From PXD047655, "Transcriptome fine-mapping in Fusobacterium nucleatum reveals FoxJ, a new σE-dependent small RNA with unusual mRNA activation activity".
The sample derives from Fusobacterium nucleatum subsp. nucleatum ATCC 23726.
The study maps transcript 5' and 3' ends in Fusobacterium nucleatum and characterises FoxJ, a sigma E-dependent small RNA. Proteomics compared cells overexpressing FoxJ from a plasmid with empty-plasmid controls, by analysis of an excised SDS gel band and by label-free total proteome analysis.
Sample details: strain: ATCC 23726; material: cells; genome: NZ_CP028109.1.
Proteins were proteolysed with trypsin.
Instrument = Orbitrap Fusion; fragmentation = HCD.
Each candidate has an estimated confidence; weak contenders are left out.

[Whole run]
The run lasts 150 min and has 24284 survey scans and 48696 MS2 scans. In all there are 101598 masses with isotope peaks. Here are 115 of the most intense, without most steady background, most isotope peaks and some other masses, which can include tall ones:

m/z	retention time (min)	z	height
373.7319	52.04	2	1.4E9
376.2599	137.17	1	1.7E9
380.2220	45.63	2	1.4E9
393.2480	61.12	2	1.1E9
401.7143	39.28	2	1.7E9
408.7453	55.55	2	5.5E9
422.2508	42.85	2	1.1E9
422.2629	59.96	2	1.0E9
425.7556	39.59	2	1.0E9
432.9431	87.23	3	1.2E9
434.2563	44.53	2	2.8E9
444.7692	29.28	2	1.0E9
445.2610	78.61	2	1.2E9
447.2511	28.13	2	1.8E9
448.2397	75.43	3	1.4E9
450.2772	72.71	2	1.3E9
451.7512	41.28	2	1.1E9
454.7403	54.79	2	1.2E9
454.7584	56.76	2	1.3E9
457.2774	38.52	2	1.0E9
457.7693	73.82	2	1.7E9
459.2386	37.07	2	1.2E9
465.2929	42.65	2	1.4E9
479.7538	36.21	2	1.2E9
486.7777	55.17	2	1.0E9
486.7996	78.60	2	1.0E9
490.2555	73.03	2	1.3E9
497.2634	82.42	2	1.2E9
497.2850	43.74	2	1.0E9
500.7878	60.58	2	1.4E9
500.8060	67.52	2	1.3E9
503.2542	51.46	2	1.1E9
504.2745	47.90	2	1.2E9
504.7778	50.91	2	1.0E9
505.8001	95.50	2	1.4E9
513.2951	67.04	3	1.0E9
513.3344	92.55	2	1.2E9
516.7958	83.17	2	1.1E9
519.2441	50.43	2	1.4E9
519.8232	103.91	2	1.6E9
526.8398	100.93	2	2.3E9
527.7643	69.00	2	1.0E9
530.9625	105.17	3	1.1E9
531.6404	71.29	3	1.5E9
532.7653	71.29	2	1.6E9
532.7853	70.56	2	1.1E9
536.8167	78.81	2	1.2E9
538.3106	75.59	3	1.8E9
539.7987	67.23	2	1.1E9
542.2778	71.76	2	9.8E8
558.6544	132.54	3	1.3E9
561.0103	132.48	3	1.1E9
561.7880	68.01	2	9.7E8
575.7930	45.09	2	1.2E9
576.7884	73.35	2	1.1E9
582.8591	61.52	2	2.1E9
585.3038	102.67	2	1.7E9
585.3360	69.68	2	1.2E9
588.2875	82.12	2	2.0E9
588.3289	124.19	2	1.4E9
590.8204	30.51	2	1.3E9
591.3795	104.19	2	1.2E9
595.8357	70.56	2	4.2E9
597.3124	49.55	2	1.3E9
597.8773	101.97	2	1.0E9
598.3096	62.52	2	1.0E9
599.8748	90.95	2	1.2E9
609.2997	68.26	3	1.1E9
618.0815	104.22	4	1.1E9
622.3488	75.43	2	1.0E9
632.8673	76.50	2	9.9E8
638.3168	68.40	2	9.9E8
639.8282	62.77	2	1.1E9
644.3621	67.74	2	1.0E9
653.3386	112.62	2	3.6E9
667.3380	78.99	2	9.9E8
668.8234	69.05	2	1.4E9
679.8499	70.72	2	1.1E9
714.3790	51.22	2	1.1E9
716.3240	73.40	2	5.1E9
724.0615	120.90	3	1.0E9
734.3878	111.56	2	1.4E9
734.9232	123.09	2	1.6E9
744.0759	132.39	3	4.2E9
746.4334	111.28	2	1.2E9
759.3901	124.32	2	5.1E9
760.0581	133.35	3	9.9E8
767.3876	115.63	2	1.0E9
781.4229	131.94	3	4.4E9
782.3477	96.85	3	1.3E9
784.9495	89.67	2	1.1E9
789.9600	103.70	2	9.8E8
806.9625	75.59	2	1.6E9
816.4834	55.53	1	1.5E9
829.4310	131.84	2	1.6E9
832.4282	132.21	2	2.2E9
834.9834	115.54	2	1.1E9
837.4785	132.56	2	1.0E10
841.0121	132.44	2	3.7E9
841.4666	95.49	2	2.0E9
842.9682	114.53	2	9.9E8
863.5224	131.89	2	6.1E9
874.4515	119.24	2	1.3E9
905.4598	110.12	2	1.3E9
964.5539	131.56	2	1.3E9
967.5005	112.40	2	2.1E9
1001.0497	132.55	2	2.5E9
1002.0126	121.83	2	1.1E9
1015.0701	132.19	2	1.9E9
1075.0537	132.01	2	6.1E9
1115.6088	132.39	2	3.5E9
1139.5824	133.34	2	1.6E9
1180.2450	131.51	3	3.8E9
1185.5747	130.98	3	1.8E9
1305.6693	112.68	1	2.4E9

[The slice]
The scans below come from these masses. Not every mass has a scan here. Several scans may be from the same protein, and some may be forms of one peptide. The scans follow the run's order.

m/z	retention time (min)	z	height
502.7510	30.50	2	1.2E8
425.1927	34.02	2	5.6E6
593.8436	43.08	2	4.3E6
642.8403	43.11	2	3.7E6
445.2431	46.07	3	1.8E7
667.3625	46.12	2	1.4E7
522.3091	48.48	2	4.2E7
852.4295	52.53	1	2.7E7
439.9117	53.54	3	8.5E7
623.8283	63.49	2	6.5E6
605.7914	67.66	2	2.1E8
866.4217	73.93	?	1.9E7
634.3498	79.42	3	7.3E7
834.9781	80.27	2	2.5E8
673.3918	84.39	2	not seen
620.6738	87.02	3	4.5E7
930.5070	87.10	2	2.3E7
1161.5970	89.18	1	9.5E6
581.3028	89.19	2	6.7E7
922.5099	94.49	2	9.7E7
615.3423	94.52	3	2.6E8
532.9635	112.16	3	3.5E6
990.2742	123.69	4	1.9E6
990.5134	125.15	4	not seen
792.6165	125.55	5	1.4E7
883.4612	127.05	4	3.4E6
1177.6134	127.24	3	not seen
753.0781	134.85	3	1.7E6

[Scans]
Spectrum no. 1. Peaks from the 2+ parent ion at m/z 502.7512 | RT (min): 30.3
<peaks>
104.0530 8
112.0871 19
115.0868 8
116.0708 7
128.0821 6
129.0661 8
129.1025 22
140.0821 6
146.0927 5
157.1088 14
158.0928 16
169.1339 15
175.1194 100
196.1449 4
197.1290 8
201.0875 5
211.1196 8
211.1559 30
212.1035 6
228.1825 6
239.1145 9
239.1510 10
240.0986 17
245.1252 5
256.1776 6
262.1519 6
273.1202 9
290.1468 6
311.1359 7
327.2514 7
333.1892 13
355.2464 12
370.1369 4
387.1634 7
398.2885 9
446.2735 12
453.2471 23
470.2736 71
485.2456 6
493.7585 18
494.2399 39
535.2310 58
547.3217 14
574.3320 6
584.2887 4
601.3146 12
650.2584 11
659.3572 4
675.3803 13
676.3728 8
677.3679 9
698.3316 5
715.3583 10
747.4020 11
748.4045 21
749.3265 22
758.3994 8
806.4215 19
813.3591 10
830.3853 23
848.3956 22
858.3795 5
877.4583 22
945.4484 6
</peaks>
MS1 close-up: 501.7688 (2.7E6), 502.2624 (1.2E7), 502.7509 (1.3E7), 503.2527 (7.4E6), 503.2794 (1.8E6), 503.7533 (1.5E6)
Best match: RVVDMNDR
Posterior probability: 0.99
Lower-ranked matches: n/a
Peak annotations: 104.05 = Imm-M; 112.09 = Imm-R-NH3; 157.11 = y1-H2O; 158.09 = y1-NH3; 175.12 = y1; 228.18 = a2; 239.15 = b2-NH3; 256.18 = b2; 273.12 = y2-NH3; 290.15 = y2; 327.25 = a3; 355.25 = b3; 387.16 = y3-NH3; 453.25 = b4-NH3; 470.27 = b4; 494.24 = parent-NH3++; 535.23 = y4; 584.29 = b5-NH3; 601.31 = b5; 650.26 = y5; 698.33 = b6-NH3; 715.36 = b6; 749.33 = y6; 813.36 = b7-NH3; 830.39 = b7; 848.40 = y7
Probable co-eluting peptide: QQAETIASR (2+), giving 262.15 = y2; 333.19 = y3; 446.27 = y4; 547.32 = y5; 747.40 = y7

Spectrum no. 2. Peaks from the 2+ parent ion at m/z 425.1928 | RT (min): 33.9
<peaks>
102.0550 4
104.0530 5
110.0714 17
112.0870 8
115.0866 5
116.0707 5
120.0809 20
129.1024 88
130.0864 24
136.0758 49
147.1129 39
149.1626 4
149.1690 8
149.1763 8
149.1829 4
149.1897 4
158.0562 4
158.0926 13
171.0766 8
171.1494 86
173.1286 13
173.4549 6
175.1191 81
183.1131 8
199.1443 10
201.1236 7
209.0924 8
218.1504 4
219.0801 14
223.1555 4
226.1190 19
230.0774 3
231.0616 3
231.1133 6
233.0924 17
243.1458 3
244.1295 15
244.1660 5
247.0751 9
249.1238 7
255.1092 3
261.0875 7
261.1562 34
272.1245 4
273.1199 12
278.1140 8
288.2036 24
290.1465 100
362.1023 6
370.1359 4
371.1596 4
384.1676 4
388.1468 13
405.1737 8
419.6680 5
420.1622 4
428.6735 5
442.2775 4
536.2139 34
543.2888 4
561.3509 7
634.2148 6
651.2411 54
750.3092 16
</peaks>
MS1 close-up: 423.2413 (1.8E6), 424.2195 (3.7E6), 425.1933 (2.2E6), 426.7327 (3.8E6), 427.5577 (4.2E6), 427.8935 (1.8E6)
Best match: VVDMN(+0.98)DR
Posterior probability: 0.99
Lower-ranked matches: n/a
Peak annotations: 104.05 = Imm-M; 112.09 = Imm-R-NH3; 158.09 = y1-NH3; 171.15 = a2; 175.12 = y1; 199.14 = b2; 219.08 = internal DM-CO; 231.06 = internal N(+0.98)D; 247.08 = internal DM; 273.12 = y2-NH3; 290.15 = y2; 362.10 = internal DMN(+0.98); 388.15 = y3-NH3; 405.17 = y3; 536.21 = y4; 634.21 = y5-NH3; 651.24 = y5; 750.31 = y6

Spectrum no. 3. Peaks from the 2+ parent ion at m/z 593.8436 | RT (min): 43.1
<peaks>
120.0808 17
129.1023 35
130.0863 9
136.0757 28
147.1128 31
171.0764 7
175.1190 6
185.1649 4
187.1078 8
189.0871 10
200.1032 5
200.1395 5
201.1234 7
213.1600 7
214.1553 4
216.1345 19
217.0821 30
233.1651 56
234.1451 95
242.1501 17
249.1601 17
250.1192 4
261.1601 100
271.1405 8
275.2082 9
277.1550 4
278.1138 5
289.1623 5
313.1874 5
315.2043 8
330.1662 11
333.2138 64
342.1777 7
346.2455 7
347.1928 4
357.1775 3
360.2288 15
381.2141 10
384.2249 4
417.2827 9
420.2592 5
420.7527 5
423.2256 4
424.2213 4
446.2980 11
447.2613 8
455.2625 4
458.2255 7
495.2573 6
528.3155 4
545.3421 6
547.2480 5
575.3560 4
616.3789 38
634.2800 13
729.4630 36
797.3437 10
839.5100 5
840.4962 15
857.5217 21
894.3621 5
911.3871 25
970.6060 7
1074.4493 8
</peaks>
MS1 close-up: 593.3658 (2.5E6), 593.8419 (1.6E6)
Best match: TDIQIAQAAKK
Posterior probability: 0.99
Lower-ranked matches: n/a
Peak annotations: 129.10 = y1-H2O; 130.09 = y1-NH3; 147.11 = y1; 189.09 = a2; 217.08 = b2; 271.14 = internal AQA; 275.21 = y2; 313.19 = internal QIA; 330.17 = b3; 342.18 = internal AQAA; 346.25 = y3; 357.18 = internal DIQ; 384.22 = internal IAQA; 417.28 = y4; 420.75 = y8-NH3++; 458.23 = b4; 528.32 = y5-NH3; 545.34 = y5; 616.38 = y6; 729.46 = y7; 840.50 = y8-NH3; 857.52 = y8; 970.61 = y9
Probable co-eluting peptide: LYNYSEENR (2+), giving 175.12 = y1; 277.16 = b2; 289.16 = y2; 547.25 = y4; 634.28 = y5; 797.34 = y6; 911.39 = y7; 1074.45 = y8

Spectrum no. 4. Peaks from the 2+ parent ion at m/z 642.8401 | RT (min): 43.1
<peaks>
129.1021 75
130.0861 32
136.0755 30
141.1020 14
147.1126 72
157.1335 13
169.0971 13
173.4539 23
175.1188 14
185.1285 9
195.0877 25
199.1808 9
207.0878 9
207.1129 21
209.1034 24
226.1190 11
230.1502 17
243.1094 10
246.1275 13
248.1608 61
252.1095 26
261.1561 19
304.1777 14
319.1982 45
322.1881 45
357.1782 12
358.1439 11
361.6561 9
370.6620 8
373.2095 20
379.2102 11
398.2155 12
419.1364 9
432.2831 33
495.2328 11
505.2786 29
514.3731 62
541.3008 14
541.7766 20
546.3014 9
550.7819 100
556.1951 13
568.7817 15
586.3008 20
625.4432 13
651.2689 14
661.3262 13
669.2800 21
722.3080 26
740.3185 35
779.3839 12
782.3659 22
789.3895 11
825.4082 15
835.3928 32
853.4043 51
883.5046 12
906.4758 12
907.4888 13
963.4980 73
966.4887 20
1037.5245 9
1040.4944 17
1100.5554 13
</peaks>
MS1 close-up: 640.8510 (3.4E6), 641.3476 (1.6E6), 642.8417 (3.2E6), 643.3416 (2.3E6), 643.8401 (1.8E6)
Best match: IAHGC(+57.02)NSILATK
Posterior probability: 0.99
Lower-ranked matches: n/a
Peak annotations: 129.10 = y1-H2O; 130.09 = y1-NH3; 147.11 = y1; 157.13 = a2; 185.13 = b2; 195.09 = internal HG; 209.10 = internal AH; 230.15 = y2-H2O; 248.16 = y2; 304.18 = b3-H2O; 319.20 = y3; 322.19 = b3; 361.66 = b7-H2O++; 370.66 = b7++; 379.21 = b4; 419.14 = internal GC(+57.02)NS; 432.28 = y4; 541.78 = y10-H2O++; 550.78 = y10++; 586.30 = y11++; 722.31 = b7-H2O; 740.32 = b7; 825.41 = a8; 835.39 = b8-H2O; 853.40 = b8; 906.48 = y8; 963.50 = y9; 966.49 = b9; 1037.52 = b10; 1100.56 = y10

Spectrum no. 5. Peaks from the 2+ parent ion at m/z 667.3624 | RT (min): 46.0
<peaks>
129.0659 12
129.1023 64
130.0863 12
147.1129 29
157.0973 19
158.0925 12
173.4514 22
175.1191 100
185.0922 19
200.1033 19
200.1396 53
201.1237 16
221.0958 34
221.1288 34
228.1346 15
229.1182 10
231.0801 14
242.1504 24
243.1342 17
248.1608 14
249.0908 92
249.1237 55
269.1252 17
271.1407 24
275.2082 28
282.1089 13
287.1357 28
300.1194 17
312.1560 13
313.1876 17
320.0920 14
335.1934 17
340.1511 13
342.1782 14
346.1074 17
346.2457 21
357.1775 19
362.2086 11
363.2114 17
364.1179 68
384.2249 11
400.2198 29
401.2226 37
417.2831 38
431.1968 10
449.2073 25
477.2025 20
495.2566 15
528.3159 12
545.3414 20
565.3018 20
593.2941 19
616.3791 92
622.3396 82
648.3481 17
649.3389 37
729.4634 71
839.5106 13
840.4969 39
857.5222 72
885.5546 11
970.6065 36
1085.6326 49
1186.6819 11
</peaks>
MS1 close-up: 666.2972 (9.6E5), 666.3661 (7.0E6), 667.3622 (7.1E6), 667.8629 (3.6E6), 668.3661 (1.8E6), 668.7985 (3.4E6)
Against scan 3, this peptide measures about 147.04 Da heavier. Recurring here: that scan's y2, y3, y4, y5, y6, y7, y8 and y9. Moved by the same mass: scan 3's b2 to 364.12 (b3 here), b3 to 477.20 (b4 here).
Best match: M(+15.99)TDIQIAQAAKK
Posterior probability: 0.99
Lower-ranked matches: n/a
Peak annotations: 129.10 = y1-H2O; 130.09 = y1-NH3; 147.11 = y1; 185.09 = b2-CH4SO; 200.10 = internal AQ; 200.14 = internal AK; 201.12 = internal DI-CO; 221.10 = a2; 229.12 = internal DI; 231.08 = b2-H2O; 242.15 = internal IQ; 249.09 = b2; 271.14 = internal AQA; 275.21 = y2; 300.12 = b3-CH4SO; 313.19 = internal QIA; 342.18 = internal AQAA; 346.11 = b3-H2O; 346.25 = y3; 357.18 = internal DIQ; 364.12 = b3; 384.22 = internal IAQA; 417.28 = y4; 449.21 = a4; 477.20 = b4; 528.32 = y5-NH3; 545.34 = y5; 616.38 = y6; 729.46 = y7; 840.50 = y8-NH3; 857.52 = y8; 970.61 = y9; 1085.63 = y10; 1186.68 = y11

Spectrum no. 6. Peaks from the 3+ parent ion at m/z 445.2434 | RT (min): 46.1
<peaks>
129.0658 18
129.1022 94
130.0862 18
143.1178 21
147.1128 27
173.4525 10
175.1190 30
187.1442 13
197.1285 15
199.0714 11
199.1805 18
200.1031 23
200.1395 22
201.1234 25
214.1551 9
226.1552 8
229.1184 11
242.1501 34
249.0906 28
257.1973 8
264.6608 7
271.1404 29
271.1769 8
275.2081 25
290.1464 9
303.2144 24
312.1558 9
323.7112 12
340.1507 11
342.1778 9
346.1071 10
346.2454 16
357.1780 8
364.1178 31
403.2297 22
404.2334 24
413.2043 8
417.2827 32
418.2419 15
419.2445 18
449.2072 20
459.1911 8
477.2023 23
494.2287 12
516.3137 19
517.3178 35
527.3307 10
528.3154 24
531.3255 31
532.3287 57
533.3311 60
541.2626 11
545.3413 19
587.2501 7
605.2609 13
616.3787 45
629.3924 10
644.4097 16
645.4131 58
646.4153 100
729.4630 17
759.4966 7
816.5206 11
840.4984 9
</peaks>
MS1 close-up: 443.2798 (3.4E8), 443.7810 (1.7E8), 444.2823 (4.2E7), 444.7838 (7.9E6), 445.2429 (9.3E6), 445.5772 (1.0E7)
The same neutral mass as scan 5, in a different charge state and at about the same time. Recurring here: that scan's b4, y1, y2, y3, y4, y5, y6 and y7.
Best match: M(+15.99)TDIQIAQAAKK
Posterior probability: 0.99
Lower-ranked matches: n/a
Peak annotations: 129.10 = y1-H2O; 130.09 = y1-NH3; 147.11 = y1; 249.09 = b2; 257.20 = y2-H2O; 264.66 = y5-NH3++; 271.14 = internal AQA; 271.18 = internal AAK; 275.21 = y2; 342.18 = internal AQAA; 346.11 = b3-H2O; 346.25 = y3; 357.18 = internal DIQ; 364.12 = b3; 413.20 = b4-CH4SO; 417.28 = y4; 449.21 = a4; 459.19 = b4-H2O; 477.20 = b4; 528.32 = y5-NH3; 541.26 = b5-CH4SO; 545.34 = y5; 587.25 = b5-H2O; 605.26 = b5; 616.38 = y6; 729.46 = y7; 840.50 = y8-NH3

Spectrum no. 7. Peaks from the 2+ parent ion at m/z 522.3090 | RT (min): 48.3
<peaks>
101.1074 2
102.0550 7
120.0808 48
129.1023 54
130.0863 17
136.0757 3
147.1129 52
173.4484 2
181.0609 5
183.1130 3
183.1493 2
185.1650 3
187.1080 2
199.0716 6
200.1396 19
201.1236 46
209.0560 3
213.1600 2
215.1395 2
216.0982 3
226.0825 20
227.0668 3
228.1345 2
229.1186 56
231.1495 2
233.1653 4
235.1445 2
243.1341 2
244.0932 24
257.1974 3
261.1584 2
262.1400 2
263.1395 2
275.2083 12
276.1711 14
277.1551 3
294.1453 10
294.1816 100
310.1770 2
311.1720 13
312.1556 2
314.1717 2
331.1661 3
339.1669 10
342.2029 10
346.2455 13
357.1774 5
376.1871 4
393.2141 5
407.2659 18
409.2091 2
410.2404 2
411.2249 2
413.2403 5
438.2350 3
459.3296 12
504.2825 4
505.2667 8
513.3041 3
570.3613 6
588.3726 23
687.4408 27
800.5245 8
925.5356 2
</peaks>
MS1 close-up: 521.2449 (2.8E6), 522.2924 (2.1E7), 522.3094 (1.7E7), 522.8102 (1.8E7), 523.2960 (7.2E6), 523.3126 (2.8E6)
Best match: ENIVEIAKK
Posterior probability: 0.99
Lower-ranked matches: n/a
Peak annotations: 101.11 = Imm-K; 102.06 = a1; 129.10 = y1-H2O; 130.09 = y1-NH3; 147.11 = y1; 216.10 = a2; 226.08 = b2-H2O; 227.07 = b2-NH3; 244.09 = b2; 257.20 = y2-H2O; 275.21 = y2; 314.17 = internal EIA; 339.17 = b3-H2O; 342.20 = internal IVE; 346.25 = y3; 357.18 = b3; 413.24 = internal VEIA; 438.24 = b4-H2O; 459.33 = y4; 513.30 = parent-H2O++; 570.36 = y5-H2O; 588.37 = y5; 687.44 = y6; 800.52 = y7

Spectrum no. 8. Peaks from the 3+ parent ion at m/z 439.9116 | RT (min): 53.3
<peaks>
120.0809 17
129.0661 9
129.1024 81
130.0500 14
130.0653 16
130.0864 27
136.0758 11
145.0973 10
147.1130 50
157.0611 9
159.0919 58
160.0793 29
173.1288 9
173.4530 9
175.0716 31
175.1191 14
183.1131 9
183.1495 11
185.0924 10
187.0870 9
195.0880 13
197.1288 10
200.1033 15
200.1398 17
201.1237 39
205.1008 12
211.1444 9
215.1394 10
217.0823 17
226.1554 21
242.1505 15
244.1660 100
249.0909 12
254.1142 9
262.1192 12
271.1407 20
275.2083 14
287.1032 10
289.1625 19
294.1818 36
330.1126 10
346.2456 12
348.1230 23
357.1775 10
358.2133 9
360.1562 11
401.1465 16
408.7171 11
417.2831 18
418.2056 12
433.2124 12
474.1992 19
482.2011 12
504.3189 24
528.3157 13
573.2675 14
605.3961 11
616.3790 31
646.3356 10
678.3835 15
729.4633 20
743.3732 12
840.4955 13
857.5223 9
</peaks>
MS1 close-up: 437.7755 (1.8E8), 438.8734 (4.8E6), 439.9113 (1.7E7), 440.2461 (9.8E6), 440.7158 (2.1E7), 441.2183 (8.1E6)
Relative to scan 6, the neutral mass is about 16.00 Da lighter. Recurring here: scan 6's y1, y2, y3, y4, y6 and y7. Shifted by that mass: scan 6's b3 to 348.12.
Best match: MTDIQIAQAAKK
Posterior probability: 0.99
Lower-ranked matches: n/a
Peak annotations: 129.10 = y1-H2O; 130.09 = y1-NH3; 147.11 = y1; 205.10 = a2; 271.14 = internal AQA; 275.21 = y2; 330.11 = b3-H2O; 346.25 = y3; 348.12 = b3; 357.18 = internal DIQ; 417.28 = y4; 528.32 = y5-NH3; 616.38 = y6; 729.46 = y7; 840.50 = y8-NH3; 857.52 = y8

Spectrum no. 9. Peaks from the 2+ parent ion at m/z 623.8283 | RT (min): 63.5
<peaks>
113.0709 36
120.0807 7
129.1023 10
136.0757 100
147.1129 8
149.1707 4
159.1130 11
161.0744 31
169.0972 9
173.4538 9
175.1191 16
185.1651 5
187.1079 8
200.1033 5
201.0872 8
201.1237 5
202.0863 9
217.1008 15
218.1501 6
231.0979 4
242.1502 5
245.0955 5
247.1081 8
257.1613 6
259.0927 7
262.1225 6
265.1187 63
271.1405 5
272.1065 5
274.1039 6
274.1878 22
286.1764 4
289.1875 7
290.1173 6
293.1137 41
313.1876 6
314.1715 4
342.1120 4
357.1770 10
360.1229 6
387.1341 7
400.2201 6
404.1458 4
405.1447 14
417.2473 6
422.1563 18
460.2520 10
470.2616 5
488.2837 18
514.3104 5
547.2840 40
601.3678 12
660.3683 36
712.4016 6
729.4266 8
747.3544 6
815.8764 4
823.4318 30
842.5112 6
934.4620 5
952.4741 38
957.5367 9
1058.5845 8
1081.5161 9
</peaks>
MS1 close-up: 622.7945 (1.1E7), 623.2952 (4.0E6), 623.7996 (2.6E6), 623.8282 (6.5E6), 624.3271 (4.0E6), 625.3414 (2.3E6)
Best match: (+57.02)-MTDIQIAQAAK
Posterior probability: 0.80
Lower-ranked matches: M(+57.02)TDIQIAQAAK (prob. 0.10)
Peak annotations (first sequence): 129.10 = y1-H2O; 147.11 = y1; 161.07 = a1; 201.12 = y2-NH3; 218.15 = y2; 262.12 = a2; 271.14 = internal AQA; 272.11 = b2-H2O; 289.19 = y3; 290.12 = b2; 313.19 = internal QIA; 357.18 = internal DIQ; 387.13 = b3-H2O; 400.22 = y4-NH3; 405.14 = b3; 417.25 = y4; 470.26 = internal DIQI; 488.28 = y5; 601.37 = y6; 712.40 = y7-NH3; 729.43 = y7; 842.51 = y8; 957.54 = y9; 1058.58 = y10

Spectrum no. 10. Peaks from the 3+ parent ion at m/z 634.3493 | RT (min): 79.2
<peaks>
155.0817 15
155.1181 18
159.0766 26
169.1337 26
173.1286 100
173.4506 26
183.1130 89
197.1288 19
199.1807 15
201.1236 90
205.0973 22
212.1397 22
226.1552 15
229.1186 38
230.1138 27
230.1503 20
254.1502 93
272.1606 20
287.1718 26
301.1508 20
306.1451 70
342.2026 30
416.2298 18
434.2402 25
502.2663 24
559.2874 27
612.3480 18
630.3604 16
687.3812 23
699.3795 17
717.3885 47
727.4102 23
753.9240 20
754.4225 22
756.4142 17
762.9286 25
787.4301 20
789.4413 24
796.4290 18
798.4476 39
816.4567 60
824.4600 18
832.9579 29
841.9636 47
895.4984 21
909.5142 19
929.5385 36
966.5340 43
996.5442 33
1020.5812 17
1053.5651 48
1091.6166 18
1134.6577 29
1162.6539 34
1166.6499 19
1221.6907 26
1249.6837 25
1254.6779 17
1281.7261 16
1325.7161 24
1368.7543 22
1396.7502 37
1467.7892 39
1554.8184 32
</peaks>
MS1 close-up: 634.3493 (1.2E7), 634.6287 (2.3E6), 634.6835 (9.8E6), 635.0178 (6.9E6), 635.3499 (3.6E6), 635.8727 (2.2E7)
Best match: no peptide assigned

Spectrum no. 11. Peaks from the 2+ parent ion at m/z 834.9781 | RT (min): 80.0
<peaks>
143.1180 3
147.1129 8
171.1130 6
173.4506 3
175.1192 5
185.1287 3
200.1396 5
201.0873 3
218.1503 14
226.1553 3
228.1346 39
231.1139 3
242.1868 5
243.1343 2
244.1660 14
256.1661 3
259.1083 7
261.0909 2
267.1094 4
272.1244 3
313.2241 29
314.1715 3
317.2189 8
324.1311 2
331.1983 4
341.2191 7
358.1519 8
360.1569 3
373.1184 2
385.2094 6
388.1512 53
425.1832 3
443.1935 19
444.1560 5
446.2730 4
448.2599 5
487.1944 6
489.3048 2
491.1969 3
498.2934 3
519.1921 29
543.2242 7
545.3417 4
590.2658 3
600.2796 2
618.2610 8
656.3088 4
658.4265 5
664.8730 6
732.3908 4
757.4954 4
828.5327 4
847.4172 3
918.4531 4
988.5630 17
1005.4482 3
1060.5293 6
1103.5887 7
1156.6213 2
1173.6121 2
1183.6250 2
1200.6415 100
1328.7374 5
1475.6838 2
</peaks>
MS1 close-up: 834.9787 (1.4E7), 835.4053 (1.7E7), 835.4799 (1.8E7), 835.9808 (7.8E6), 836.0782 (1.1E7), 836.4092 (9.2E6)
Best match: LGGLKPDC(+57.02)AVIVATVR
Posterior probability: 0.50
Lower-ranked matches: LGGIKPDC(+57.02)AVIVATVR (prob. 0.50)
Peak annotations (first sequence): 143.12 = a2; 171.11 = b2; 175.12 = y1; 200.14 = a3; 226.16 = internal KP; 228.13 = b3; 242.19 = internal LK; 313.22 = a4; 341.22 = b4; 373.12 = internal PDC(+57.02); 444.16 = internal PDC(+57.02)A; 446.27 = y4; 543.22 = internal PDC(+57.02)AV; 545.34 = y5; 656.31 = internal PDC(+57.02)AVI; 658.43 = y6; 664.87 = y12++; 757.50 = y7; 828.53 = y8; 988.56 = y9; 1103.59 = y10; 1183.63 = y11-NH3; 1200.64 = y11; 1328.74 = y12

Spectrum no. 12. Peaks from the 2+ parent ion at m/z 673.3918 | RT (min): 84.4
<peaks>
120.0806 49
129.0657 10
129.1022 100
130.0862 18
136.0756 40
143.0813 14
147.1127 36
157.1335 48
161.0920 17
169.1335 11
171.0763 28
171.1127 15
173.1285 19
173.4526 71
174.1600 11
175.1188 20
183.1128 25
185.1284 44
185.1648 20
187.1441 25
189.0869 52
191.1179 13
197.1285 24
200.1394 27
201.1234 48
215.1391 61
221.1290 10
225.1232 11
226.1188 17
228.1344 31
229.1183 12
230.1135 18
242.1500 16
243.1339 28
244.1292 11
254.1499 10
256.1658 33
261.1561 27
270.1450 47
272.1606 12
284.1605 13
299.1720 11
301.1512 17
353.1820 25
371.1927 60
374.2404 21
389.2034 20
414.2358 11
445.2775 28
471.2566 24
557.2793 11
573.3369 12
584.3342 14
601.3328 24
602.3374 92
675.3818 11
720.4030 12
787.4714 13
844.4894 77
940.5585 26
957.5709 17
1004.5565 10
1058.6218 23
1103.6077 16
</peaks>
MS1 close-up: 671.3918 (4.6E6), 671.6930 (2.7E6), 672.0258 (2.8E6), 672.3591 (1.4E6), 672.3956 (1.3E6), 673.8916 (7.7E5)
Best match: STVTIGLTQALNK
Posterior probability: 0.99
Lower-ranked matches: n/a
Peak annotations: 129.10 = y1-H2O; 130.09 = y1-NH3; 147.11 = y1; 161.09 = a2; 171.08 = b2-H2O; 189.09 = b2; 244.13 = y2-NH3; 254.15 = internal TIG-H2O; 261.16 = y2; 270.15 = b3-H2O; 272.16 = internal TIG; 299.17 = internal ALN; 301.15 = internal TQA; 371.19 = b4-H2O; 374.24 = y3; 389.20 = b4; 414.24 = y8-NH3++; 445.28 = y4; 573.34 = y5; 787.47 = y7; 844.49 = y8; 957.57 = y9; 1058.62 = y10

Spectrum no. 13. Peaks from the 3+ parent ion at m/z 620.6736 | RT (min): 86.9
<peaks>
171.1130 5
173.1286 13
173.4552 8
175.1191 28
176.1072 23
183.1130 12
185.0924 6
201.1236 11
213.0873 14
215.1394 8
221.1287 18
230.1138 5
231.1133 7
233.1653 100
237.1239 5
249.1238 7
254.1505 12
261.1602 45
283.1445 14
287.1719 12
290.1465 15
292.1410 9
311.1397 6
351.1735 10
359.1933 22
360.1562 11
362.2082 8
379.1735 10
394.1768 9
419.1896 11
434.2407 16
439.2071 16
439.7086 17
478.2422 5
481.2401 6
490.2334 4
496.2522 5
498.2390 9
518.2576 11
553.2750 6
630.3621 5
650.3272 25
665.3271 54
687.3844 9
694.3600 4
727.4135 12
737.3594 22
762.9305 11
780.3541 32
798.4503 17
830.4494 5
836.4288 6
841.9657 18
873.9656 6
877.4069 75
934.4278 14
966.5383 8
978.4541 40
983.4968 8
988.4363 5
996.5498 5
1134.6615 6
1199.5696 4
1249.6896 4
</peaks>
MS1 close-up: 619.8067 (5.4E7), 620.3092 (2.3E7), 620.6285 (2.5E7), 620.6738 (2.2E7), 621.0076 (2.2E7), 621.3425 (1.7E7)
Best match: LSAAAIREPSLGPVFGM(+15.99)K
Posterior probability: 0.90
Lower-ranked matches: n/a
Peak annotations: 173.13 = a2; 183.11 = b2-H2O; 201.12 = b2; 254.15 = b3-H2O; 287.17 = y3-CH4SO; 351.17 = y3; 434.24 = y4-CH4SO; 498.24 = y4; 630.36 = y6-CH4SO; 687.38 = y7-CH4SO; 694.36 = y6; 798.45 = y16-CH4SO++; 830.45 = y16++; 841.97 = y17-CH4SO++; 873.97 = y17++; 996.55 = b10
Probable co-eluting peptide: FITPDFVEDR (2+), giving 175.12 = y1; 261.16 = b2; 290.15 = y2; 362.21 = b3; 419.19 = y3; 518.26 = y4; 665.33 = y5; 780.35 = y6; 877.41 = y7; 978.45 = y8

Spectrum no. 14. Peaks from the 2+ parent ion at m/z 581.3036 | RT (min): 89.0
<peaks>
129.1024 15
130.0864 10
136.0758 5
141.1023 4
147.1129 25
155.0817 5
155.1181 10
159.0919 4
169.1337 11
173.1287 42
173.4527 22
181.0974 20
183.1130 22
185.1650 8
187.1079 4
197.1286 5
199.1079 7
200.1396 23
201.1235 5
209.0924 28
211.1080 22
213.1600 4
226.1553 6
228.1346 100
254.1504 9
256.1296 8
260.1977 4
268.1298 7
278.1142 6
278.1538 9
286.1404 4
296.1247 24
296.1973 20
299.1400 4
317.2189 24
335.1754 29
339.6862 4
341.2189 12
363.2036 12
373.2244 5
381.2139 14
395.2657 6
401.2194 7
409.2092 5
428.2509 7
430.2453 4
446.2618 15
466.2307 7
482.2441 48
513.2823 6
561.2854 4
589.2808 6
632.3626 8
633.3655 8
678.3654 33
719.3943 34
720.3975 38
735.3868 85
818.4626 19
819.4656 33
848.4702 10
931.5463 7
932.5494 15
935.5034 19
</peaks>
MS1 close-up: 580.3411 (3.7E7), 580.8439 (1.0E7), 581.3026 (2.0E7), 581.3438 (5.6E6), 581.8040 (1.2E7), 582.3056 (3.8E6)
Best match: EPSLGPVFGMK
Posterior probability: 0.99
Lower-ranked matches: n/a
Peak annotations: 129.10 = y1-H2O; 130.09 = y1-NH3; 147.11 = y1; 199.11 = a2; 209.09 = b2-H2O; 254.15 = internal GPV; 278.15 = y2; 286.14 = a3; 296.12 = b3-H2O; 335.18 = y3; 339.69 = y6++; 401.22 = internal GPVF; 409.21 = b4-H2O; 466.23 = b5-H2O; 482.24 = y4; 678.37 = y6; 735.39 = y7; 848.47 = y8; 935.50 = y9
Probable co-eluting peptide: LNIVSSVEGLK (2+), giving 228.13 = b2; 260.20 = y2; 317.22 = y3; 341.22 = b3; 446.26 = y4; 632.36 = y6; 719.39 = y7; 818.46 = y8; 931.55 = y9

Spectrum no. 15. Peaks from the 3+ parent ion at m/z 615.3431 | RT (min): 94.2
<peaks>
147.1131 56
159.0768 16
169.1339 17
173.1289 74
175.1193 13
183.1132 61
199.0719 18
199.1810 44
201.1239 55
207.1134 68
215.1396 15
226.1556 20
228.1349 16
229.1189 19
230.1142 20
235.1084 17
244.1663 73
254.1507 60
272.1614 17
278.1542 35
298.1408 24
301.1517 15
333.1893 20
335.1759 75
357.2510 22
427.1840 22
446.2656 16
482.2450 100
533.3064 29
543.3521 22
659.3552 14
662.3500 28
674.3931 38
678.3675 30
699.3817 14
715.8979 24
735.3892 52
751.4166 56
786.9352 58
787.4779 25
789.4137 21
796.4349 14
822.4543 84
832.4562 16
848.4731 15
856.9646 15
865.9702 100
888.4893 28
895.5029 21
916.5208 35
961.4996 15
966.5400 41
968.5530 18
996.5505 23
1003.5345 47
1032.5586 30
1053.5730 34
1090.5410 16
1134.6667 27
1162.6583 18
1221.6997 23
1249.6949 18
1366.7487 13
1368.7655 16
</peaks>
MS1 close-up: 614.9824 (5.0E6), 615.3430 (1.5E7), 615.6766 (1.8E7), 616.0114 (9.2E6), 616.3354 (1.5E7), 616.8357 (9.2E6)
Against scan 13, the neutral mass is about 15.99 Da lighter. The peaks in common include that scan's b2 and b10. Shifted by that mass, divided by the ion's charge: scan 13's y3 to 335.18, y4 to 482.25, y6 to 678.37, y16++ to 822.45, y17++ to 865.97.
Best match: LSAAAIREPSLGPVFGMK
Posterior probability: 0.99
Lower-ranked matches: n/a
Peak annotations: 147.11 = y1; 159.08 = internal SA; 173.13 = a2; 183.11 = b2-H2O; 201.12 = b2; 230.11 = internal SAA; 244.17 = a3; 254.15 = b3-H2O; 272.16 = b3; 278.15 = y2; 301.15 = internal SAAA; 335.18 = y3; 482.25 = y4; 659.36 = y12++; 678.37 = y6; 715.90 = y13++; 735.39 = y7; 751.42 = y14++; 786.94 = y15++; 822.45 = y16++; 848.47 = y8; 856.96 = y17-H2O++; 865.97 = y17++; 968.55 = a10; 996.55 = b10; 1032.56 = y10
Probable co-eluting peptide: ESVELMSVLPK (2+), giving 357.25 = y3; 543.35 = y5; 674.39 = y6; 787.48 = y7; 916.52 = y8

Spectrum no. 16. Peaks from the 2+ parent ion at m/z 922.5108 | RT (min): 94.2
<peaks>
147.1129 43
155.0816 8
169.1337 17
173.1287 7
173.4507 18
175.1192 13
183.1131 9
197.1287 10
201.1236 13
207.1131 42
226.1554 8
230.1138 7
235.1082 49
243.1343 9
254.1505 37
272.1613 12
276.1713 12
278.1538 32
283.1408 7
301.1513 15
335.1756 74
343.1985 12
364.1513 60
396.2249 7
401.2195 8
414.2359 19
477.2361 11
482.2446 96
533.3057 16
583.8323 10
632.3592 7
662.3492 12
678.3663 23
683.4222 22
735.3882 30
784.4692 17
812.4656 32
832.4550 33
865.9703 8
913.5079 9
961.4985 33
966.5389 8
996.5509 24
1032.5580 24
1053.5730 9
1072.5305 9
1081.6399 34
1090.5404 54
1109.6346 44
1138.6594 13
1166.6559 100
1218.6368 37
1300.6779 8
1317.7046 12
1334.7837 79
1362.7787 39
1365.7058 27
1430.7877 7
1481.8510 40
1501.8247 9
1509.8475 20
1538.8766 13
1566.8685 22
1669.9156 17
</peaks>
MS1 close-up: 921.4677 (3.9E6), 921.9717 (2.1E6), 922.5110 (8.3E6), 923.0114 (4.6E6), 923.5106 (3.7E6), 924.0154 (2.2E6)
The same neutral mass as scan 15, in a different charge state and at about the same time. The peaks in common include that scan's y1, y2, y3, y4, y6, y7, y10 and y17++.
Best match: LSAAAIREPSLGPVFGMK
Posterior probability: 0.99
Lower-ranked matches: n/a
Peak annotations: 147.11 = y1; 155.08 = internal GP; 169.13 = internal PV-CO; 173.13 = a2; 183.11 = b2-H2O; 197.13 = internal PV; 201.12 = b2; 230.11 = internal SAA; 254.15 = b3-H2O; 272.16 = b3; 278.15 = y2; 301.15 = internal SAAA; 335.18 = y3; 343.20 = b4; 396.22 = b5-H2O; 401.22 = internal GPVF; 414.24 = b5; 482.24 = y4; 583.83 = b12++; 632.36 = b13++; 678.37 = y6; 683.42 = b7; 735.39 = y7; 784.47 = a8; 812.47 = b8; 865.97 = y17++; 913.51 = parent-H2O++; 996.55 = b10; 1032.56 = y10; 1081.64 = a11; 1109.63 = b11; 1138.66 = a12; 1166.66 = b12; 1300.68 = y12-NH3; 1317.70 = y12; 1334.78 = a14; 1362.78 = b14; 1430.79 = y13; 1481.85 = a15; 1501.82 = y14; 1509.85 = b15; 1538.88 = a16; 1566.87 = b16
Probable co-eluting peptide: SFELFKEEGIESISAR (2+), giving 175.12 = y1; 235.11 = b2; 364.15 = b3; 477.24 = b4; 533.31 = y5; 662.35 = y6; 832.46 = y8; 961.50 = y9; 1090.54 = y10; 1218.64 = y11; 1365.71 = y12

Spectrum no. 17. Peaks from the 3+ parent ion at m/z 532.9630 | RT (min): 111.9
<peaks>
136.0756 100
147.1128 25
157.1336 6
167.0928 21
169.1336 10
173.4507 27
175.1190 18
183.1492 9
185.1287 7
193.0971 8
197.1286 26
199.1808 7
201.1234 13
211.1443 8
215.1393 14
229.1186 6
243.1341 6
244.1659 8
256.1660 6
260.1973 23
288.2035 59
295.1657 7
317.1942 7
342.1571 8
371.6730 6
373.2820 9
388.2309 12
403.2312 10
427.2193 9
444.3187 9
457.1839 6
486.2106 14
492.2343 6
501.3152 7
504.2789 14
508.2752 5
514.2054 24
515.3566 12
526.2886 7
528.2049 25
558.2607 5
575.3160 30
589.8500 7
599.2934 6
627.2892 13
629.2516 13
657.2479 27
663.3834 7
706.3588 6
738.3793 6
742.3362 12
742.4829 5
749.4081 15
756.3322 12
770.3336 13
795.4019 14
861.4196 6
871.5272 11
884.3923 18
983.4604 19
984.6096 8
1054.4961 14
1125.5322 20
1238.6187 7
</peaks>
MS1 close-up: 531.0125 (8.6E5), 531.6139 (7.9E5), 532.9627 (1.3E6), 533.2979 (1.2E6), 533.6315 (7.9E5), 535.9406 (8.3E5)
Best match: VGDFH(+57.02)IEGAVAALLK
Posterior probability: 0.90
Lower-ranked matches: n/a
Peak annotations: 147.11 = y1; 260.20 = y2; 373.28 = y3; 444.32 = y4; 492.23 = b9++; 515.36 = y5; 589.85 = y11++; 663.38 = y12++; 742.48 = y8; 749.41 = y14++; 871.53 = y9; 983.46 = b9; 984.61 = y10

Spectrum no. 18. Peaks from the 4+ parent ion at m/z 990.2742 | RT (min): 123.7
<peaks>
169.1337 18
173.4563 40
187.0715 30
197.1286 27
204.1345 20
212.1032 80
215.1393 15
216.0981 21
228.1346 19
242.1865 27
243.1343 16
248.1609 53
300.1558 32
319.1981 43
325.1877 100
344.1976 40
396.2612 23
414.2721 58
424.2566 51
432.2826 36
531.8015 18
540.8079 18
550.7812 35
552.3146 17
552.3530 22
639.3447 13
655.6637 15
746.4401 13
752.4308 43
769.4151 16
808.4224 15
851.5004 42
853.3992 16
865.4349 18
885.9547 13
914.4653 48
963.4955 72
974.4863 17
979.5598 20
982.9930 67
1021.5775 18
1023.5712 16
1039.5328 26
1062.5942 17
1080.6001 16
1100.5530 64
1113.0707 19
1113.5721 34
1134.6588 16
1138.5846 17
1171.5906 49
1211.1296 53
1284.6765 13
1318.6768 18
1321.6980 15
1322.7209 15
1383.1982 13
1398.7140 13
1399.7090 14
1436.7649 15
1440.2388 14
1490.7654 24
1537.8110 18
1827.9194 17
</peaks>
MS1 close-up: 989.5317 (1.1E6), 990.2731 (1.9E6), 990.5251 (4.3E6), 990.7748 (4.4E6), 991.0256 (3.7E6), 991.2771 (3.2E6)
Relative to scan 4, the neutral mass is about 2673.40 Da heavier. Shared peaks include scan 4's y2, y3, y4, y9, y10 and y10++.
Best match: DAIKPNLVQTLENTPVFIHGGPFANIAHGC(+57.02)NSILATK
Posterior probability: 0.99
Lower-ranked matches: n/a
Peak annotations: 169.13 = internal PV-CO; 187.07 = b2; 197.13 = internal PV; 212.10 = internal PN; 215.14 = internal TL; 216.10 = internal NT; 228.13 = internal NL; 242.19 = internal IK; 243.13 = internal LE; 248.16 = y2; 300.16 = b3; 319.20 = y3; 325.19 = internal PNL; 344.20 = internal PVF; 414.27 = y4-H2O; 424.26 = internal PNLV; 432.28 = y4; 531.80 = b10-H2O++; 540.81 = b10++; 550.78 = y10++; 552.31 = internal PNLVQ; 639.34 = b6; 655.66 = y19+++; 746.44 = y7; 752.43 = b7; 769.42 = b14++; 851.50 = b8; 885.95 = y17++; 914.47 = y18++; 963.50 = y9; 974.49 = y19-NH3++; 979.56 = b9; 982.99 = y19++; 1039.53 = y20++; 1062.59 = b10-H2O; 1080.60 = b10; 1100.55 = y10; 1113.07 = y21++; 1113.57 = y21++ 13C; 1138.58 = b32+++; 1171.59 = y11; 1211.13 = y23++; 1284.68 = y12; 1318.68 = y25++; 1383.20 = y26++; 1398.71 = y13; 1399.71 = y13 13C; 1436.76 = b13; 1537.81 = b14; 1827.92 = y18

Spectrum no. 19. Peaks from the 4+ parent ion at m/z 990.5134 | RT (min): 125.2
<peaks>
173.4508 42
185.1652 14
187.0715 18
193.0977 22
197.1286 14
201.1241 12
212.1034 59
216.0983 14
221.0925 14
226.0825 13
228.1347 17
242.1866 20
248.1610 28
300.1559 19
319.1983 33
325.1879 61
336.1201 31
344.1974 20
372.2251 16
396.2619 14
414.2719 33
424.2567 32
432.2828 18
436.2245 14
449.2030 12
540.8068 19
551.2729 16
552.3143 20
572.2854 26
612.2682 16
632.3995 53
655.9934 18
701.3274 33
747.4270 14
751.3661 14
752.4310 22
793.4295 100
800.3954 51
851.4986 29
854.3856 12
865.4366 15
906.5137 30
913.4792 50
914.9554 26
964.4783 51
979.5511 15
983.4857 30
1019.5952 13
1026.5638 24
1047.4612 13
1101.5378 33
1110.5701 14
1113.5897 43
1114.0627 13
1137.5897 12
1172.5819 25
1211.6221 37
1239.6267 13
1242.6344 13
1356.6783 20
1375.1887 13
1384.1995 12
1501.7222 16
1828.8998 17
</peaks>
Relative to scan 18, this peptide measures about 0.96 Da heavier. Recurring here: that scan's b3, b7, b8, b9, b10++, y2, y3 and y4. Shifted by that mass, divided by the ion's charge: that scan's y10++ to 551.27, y18 to 1828.90, y18++ to 914.96, y19++ to 983.49, y19+++ to 655.99.
Best match: DAIKPNLVQTLENTPVFIHGGPFANIAHGC(+57.02)N(+0.98)SILATK
Posterior probability: 0.98
Lower-ranked matches: n/a
Peak annotations: 187.07 = b2; 197.13 = internal PV; 201.12 = internal SI; 212.10 = internal PN; 216.10 = internal NT; 228.13 = internal NL; 242.19 = internal IK; 248.16 = y2; 300.16 = b3; 319.20 = y3; 325.19 = internal PNL; 344.20 = internal PVF; 414.27 = y4-H2O; 424.26 = internal PNLV; 432.28 = y4; 540.81 = b10++; 551.27 = y10++; 552.31 = internal PNLVQ; 632.40 = y6; 655.99 = y19+++; 747.43 = y7; 752.43 = b7; 800.40 = y15-H2O++; 851.50 = b8; 914.96 = y18++; 964.48 = y9; 979.55 = b9; 983.49 = y19++; 1101.54 = y10; 1172.58 = y11; 1211.62 = y23++; 1828.90 = y18

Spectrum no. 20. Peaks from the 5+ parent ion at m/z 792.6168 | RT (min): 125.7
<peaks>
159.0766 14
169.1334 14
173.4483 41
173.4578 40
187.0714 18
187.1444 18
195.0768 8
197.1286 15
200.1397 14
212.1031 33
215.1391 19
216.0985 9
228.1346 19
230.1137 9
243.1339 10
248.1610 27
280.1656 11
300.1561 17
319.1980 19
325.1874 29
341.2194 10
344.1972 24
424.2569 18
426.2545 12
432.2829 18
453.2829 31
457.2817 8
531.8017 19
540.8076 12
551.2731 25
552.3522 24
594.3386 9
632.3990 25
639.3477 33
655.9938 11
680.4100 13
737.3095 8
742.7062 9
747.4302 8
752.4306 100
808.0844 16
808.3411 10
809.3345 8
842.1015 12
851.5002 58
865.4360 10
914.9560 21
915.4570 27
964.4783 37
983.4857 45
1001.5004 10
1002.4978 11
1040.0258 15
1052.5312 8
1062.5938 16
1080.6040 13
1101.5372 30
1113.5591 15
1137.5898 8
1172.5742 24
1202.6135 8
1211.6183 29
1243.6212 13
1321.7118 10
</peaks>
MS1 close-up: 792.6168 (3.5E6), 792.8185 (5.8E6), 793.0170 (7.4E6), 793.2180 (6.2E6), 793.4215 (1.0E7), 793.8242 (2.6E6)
The same neutral mass as scan 19, at another charge. Shared peaks include that scan's y9, y10, y10++, y11, y18++, y19++, y19+++ and y23++.
Best match: DAIKPNLVQTLENTPVFIHGGPFANIAHGC(+57.02)N(+0.98)SILATK
Posterior probability: 0.98
Lower-ranked matches: n/a
Peak annotations: 159.08 = a2; 169.13 = internal PV-CO; 187.07 = b2; 187.14 = internal TL-CO; 197.13 = internal PV; 200.14 = internal NL-CO; 212.10 = internal PN; 215.14 = internal TL; 216.10 = internal NT; 228.13 = internal NL; 230.11 = internal QT; 243.13 = internal LE; 248.16 = y2; 300.16 = b3; 319.20 = y3; 325.19 = internal PNL; 341.22 = internal LVQ; 344.20 = internal PVF; 424.26 = internal PNLV; 426.25 = b8++; 432.28 = y4; 453.28 = internal IKPN; 457.28 = internal PVFI; 531.80 = b10-H2O++; 540.81 = b10++; 551.27 = y10++; 594.34 = internal PVFIH; 632.40 = y6; 639.35 = b6; 655.99 = y19+++; 742.71 = y21+++; 747.43 = y7; 752.43 = b7; 808.08 = y23+++; 851.50 = b8; 914.96 = y18++; 915.46 = y18++ 13C; 964.48 = y9; 983.49 = y19++; 1040.03 = y20++; 1062.59 = b10-H2O; 1080.60 = b10; 1101.54 = y10; 1113.56 = y21++; 1172.57 = y11; 1202.61 = y23-H2O++; 1211.62 = y23++

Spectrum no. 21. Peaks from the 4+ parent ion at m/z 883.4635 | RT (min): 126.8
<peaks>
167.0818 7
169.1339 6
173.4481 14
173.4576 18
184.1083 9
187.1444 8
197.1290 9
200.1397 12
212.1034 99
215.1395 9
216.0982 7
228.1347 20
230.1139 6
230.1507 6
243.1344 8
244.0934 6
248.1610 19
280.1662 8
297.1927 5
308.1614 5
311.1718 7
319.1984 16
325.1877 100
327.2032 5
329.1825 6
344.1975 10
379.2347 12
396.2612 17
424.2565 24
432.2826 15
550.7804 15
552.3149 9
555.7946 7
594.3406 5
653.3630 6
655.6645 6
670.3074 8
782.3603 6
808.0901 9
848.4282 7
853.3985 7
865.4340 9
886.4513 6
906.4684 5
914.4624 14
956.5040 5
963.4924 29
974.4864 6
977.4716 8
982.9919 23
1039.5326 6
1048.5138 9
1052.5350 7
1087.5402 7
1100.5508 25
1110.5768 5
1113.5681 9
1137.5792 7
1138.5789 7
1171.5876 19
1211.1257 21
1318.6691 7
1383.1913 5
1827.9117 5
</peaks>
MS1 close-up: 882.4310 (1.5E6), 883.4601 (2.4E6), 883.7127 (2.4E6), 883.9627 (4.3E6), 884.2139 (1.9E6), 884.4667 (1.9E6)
Relative to scan 18, this peptide measures about 427.24 Da lighter. Recurring here: that scan's y18, y18++, y19++, y19+++, y20++, y23++, y25++ and y26++. Shifted by that mass: scan 18's b6 to 212.10 (b2 here), b7 to 325.19 (b3 here), b8 to 424.26 (b4 here), b9 to 552.31 (b5 here), b10 to 653.36 (b6 here).
Best match: PNLVQTLENTPVFIHGGPFANIAHGC(+57.02)NSILATK
Posterior probability: 0.99
Lower-ranked matches: n/a
Peak annotations: 169.13 = internal PV-CO; 184.11 = a2; 187.14 = internal TL-CO; 197.13 = internal PV; 200.14 = internal NL-CO; 212.10 = b2; 215.14 = internal TL; 216.10 = internal NT; 228.13 = internal NL; 230.11 = internal QT; 230.15 = y2-H2O; 243.13 = internal LE; 244.09 = internal EN; 248.16 = y2; 297.19 = a3; 308.16 = b3-NH3; 311.17 = internal VQT-H2O; 319.20 = y3; 325.19 = b3; 327.20 = internal NLV; 329.18 = internal VQT; 344.20 = internal PVF; 396.26 = a4; 424.26 = b4; 432.28 = y4; 550.78 = y10++; 552.31 = b5; 594.34 = internal PVFIH; 653.36 = b6; 655.66 = y19+++; 848.43 = y16-H2O++; 906.47 = y8; 914.46 = y18++; 963.49 = y9; 974.49 = y19-NH3++; 982.99 = y19++; 1039.53 = y20++; 1100.55 = y10; 1110.58 = b10; 1171.59 = y11; 1211.13 = y23++; 1318.67 = y25++; 1383.19 = y26++; 1827.91 = y18

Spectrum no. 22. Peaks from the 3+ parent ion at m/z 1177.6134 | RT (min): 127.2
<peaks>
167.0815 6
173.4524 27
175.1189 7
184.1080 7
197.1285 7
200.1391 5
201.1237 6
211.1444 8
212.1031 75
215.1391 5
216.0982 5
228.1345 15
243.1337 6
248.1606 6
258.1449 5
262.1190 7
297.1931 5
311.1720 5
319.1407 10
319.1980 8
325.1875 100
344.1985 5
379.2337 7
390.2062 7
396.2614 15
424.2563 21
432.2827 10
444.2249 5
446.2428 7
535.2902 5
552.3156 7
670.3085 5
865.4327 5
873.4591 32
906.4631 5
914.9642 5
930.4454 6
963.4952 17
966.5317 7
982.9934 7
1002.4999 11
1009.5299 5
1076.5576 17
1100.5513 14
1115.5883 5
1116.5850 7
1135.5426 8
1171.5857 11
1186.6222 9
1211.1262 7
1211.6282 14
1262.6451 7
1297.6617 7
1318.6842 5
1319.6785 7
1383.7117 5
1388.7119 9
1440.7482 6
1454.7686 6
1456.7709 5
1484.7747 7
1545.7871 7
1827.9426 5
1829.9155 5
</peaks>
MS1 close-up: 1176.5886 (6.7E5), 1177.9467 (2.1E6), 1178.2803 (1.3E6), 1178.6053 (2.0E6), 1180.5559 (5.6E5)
Same neutral mass as scan 21, in a different charge state and at about the same time. Shared peaks include that scan's y3, y4, y9, y10, y11, y19++, y23++ and y25++.
Best match: PNLVQTLENTPVFIHGGPFANIAHGC(+57.02)NSILATK
Posterior probability: 0.98
Lower-ranked matches: n/a
Peak annotations: 184.11 = a2; 197.13 = internal PV; 200.14 = internal NL-CO; 201.12 = internal SI; 212.10 = b2; 215.14 = internal TL; 216.10 = internal NT; 228.13 = internal NL; 243.13 = internal LE; 248.16 = y2; 297.19 = a3; 319.20 = y3; 325.19 = b3; 344.20 = internal PVF; 396.26 = a4; 424.26 = b4; 432.28 = y4; 446.24 = internal FANI; 535.29 = b5-NH3; 552.32 = b5; 963.50 = y9; 982.99 = y19++; 1009.53 = b9; 1100.55 = y10; 1171.59 = y11; 1211.13 = y23++; 1211.63 = y23++ 13C; 1318.68 = y25++; 1545.79 = y29-NH3++

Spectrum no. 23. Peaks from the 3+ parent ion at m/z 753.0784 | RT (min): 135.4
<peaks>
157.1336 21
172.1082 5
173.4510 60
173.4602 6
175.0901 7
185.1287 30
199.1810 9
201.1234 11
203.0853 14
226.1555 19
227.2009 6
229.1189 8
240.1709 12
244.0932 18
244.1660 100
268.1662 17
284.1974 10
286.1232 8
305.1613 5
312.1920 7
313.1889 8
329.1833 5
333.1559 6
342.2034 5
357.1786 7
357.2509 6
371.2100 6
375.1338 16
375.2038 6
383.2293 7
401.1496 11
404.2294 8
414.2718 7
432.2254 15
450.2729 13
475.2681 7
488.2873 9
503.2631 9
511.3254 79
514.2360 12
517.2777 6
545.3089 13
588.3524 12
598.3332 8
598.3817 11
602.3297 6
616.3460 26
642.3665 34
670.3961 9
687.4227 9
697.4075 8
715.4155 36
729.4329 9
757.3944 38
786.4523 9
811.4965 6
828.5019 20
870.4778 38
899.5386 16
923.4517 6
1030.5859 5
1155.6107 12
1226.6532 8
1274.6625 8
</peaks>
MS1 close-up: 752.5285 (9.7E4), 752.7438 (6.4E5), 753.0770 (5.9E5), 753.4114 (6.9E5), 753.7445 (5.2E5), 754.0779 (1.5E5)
Best match: LAVGAGFVIAMAGDIIDMPGLPK with an M+1 precursor
Posterior probability: 0.90
Lower-ranked matches: n/a
Peak annotations: 157.13 = a2; 175.09 = internal AM-CO; 185.13 = b2; 201.12 = internal DI-CO; 203.09 = internal AM; 226.16 = y2-H2O; 229.12 = internal DI; 244.09 = internal AGD; 244.17 = y2; 268.17 = internal PGL; 284.20 = b3; 286.12 = internal MPG; 333.16 = internal GAGF; 342.20 = internal DII; 357.18 = internal AGDI; 357.25 = y3; 375.13 = internal MAGD; 375.20 = internal AGFV; 401.15 = internal DMPG; 414.27 = y4; 511.33 = y5; 588.35 = a7; 598.33 = b7-H2O; 616.35 = b7; 642.37 = y6; 687.42 = a8; 697.41 = b8-H2O; 715.42 = b8; 757.39 = y7; 828.50 = b9; 870.48 = y8; 899.54 = b10; 1030.59 = b11; 1155.61 = y11; 1226.65 = y12

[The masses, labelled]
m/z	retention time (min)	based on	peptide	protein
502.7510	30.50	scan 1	RVVDMNDR	fhs
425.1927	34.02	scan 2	VVDMN(+0.98)DR	fhs
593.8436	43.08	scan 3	TDIQIAQAAKK	fhs
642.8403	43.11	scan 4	IAHGC(+57.02)NSILATK	fhs
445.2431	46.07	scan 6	M(+15.99)TDIQIAQAAKK	fhs
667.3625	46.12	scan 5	M(+15.99)TDIQIAQAAKK	fhs
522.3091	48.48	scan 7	ENIVEIAKK	fhs
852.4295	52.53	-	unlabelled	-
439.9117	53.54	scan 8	MTDIQIAQAAKK	fhs
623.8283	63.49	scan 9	(+57.02)-MTDIQIAQAAK (site uncertain)	fhs
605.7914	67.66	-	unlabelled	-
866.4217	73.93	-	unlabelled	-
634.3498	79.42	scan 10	unlabelled	-
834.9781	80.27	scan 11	LGGLKPDC(+57.02)AVIVATVR (I or L uncertain)	fhs
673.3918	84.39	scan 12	STVTIGLTQALNK	fhs
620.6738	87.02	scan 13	LSAAAIREPSLGPVFGM(+15.99)K	fhs
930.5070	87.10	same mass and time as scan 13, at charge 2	LSAAAIREPSLGPVFGM(+15.99)K	fhs
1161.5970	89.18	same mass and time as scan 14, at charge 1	EPSLGPVFGMK	fhs
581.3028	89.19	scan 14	EPSLGPVFGMK	fhs
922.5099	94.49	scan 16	LSAAAIREPSLGPVFGMK	fhs
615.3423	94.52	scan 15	LSAAAIREPSLGPVFGMK	fhs
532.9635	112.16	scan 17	VGDFH(+57.02)IEGAVAALLK	fhs
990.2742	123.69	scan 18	DAIKPNLVQTLENTPVFIHGGPFANIAHGC(+57.02)NSILATK	fhs
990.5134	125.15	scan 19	DAIKPNLVQTLENTPVFIHGGPFANIAHGC(+57.02)N(+0.98)SILATK	fhs
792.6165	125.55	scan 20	DAIKPNLVQTLENTPVFIHGGPFANIAHGC(+57.02)N(+0.98)SILATK	fhs
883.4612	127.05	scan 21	PNLVQTLENTPVFIHGGPFANIAHGC(+57.02)NSILATK	fhs
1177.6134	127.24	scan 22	PNLVQTLENTPVFIHGGPFANIAHGC(+57.02)NSILATK	fhs
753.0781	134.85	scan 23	LAVGAGFVIAMAGDIIDMPGLPK with an M+1 precursor	fhs

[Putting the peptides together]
- Scans 1, 2, 3, 4, 5, 6, 7, 8, 9, 11, 12, 13, 14, 15, 16, 17, 18, 19, 20, 21, 22 and 23: 15 peptides of Formate--tetrahydrofolate ligase (fhs, Q8RHF4). These scans cover residues 1-21, 70-82, 86-103, 163-170, 233-284, 315-330 and 503-525 of its 544 residues.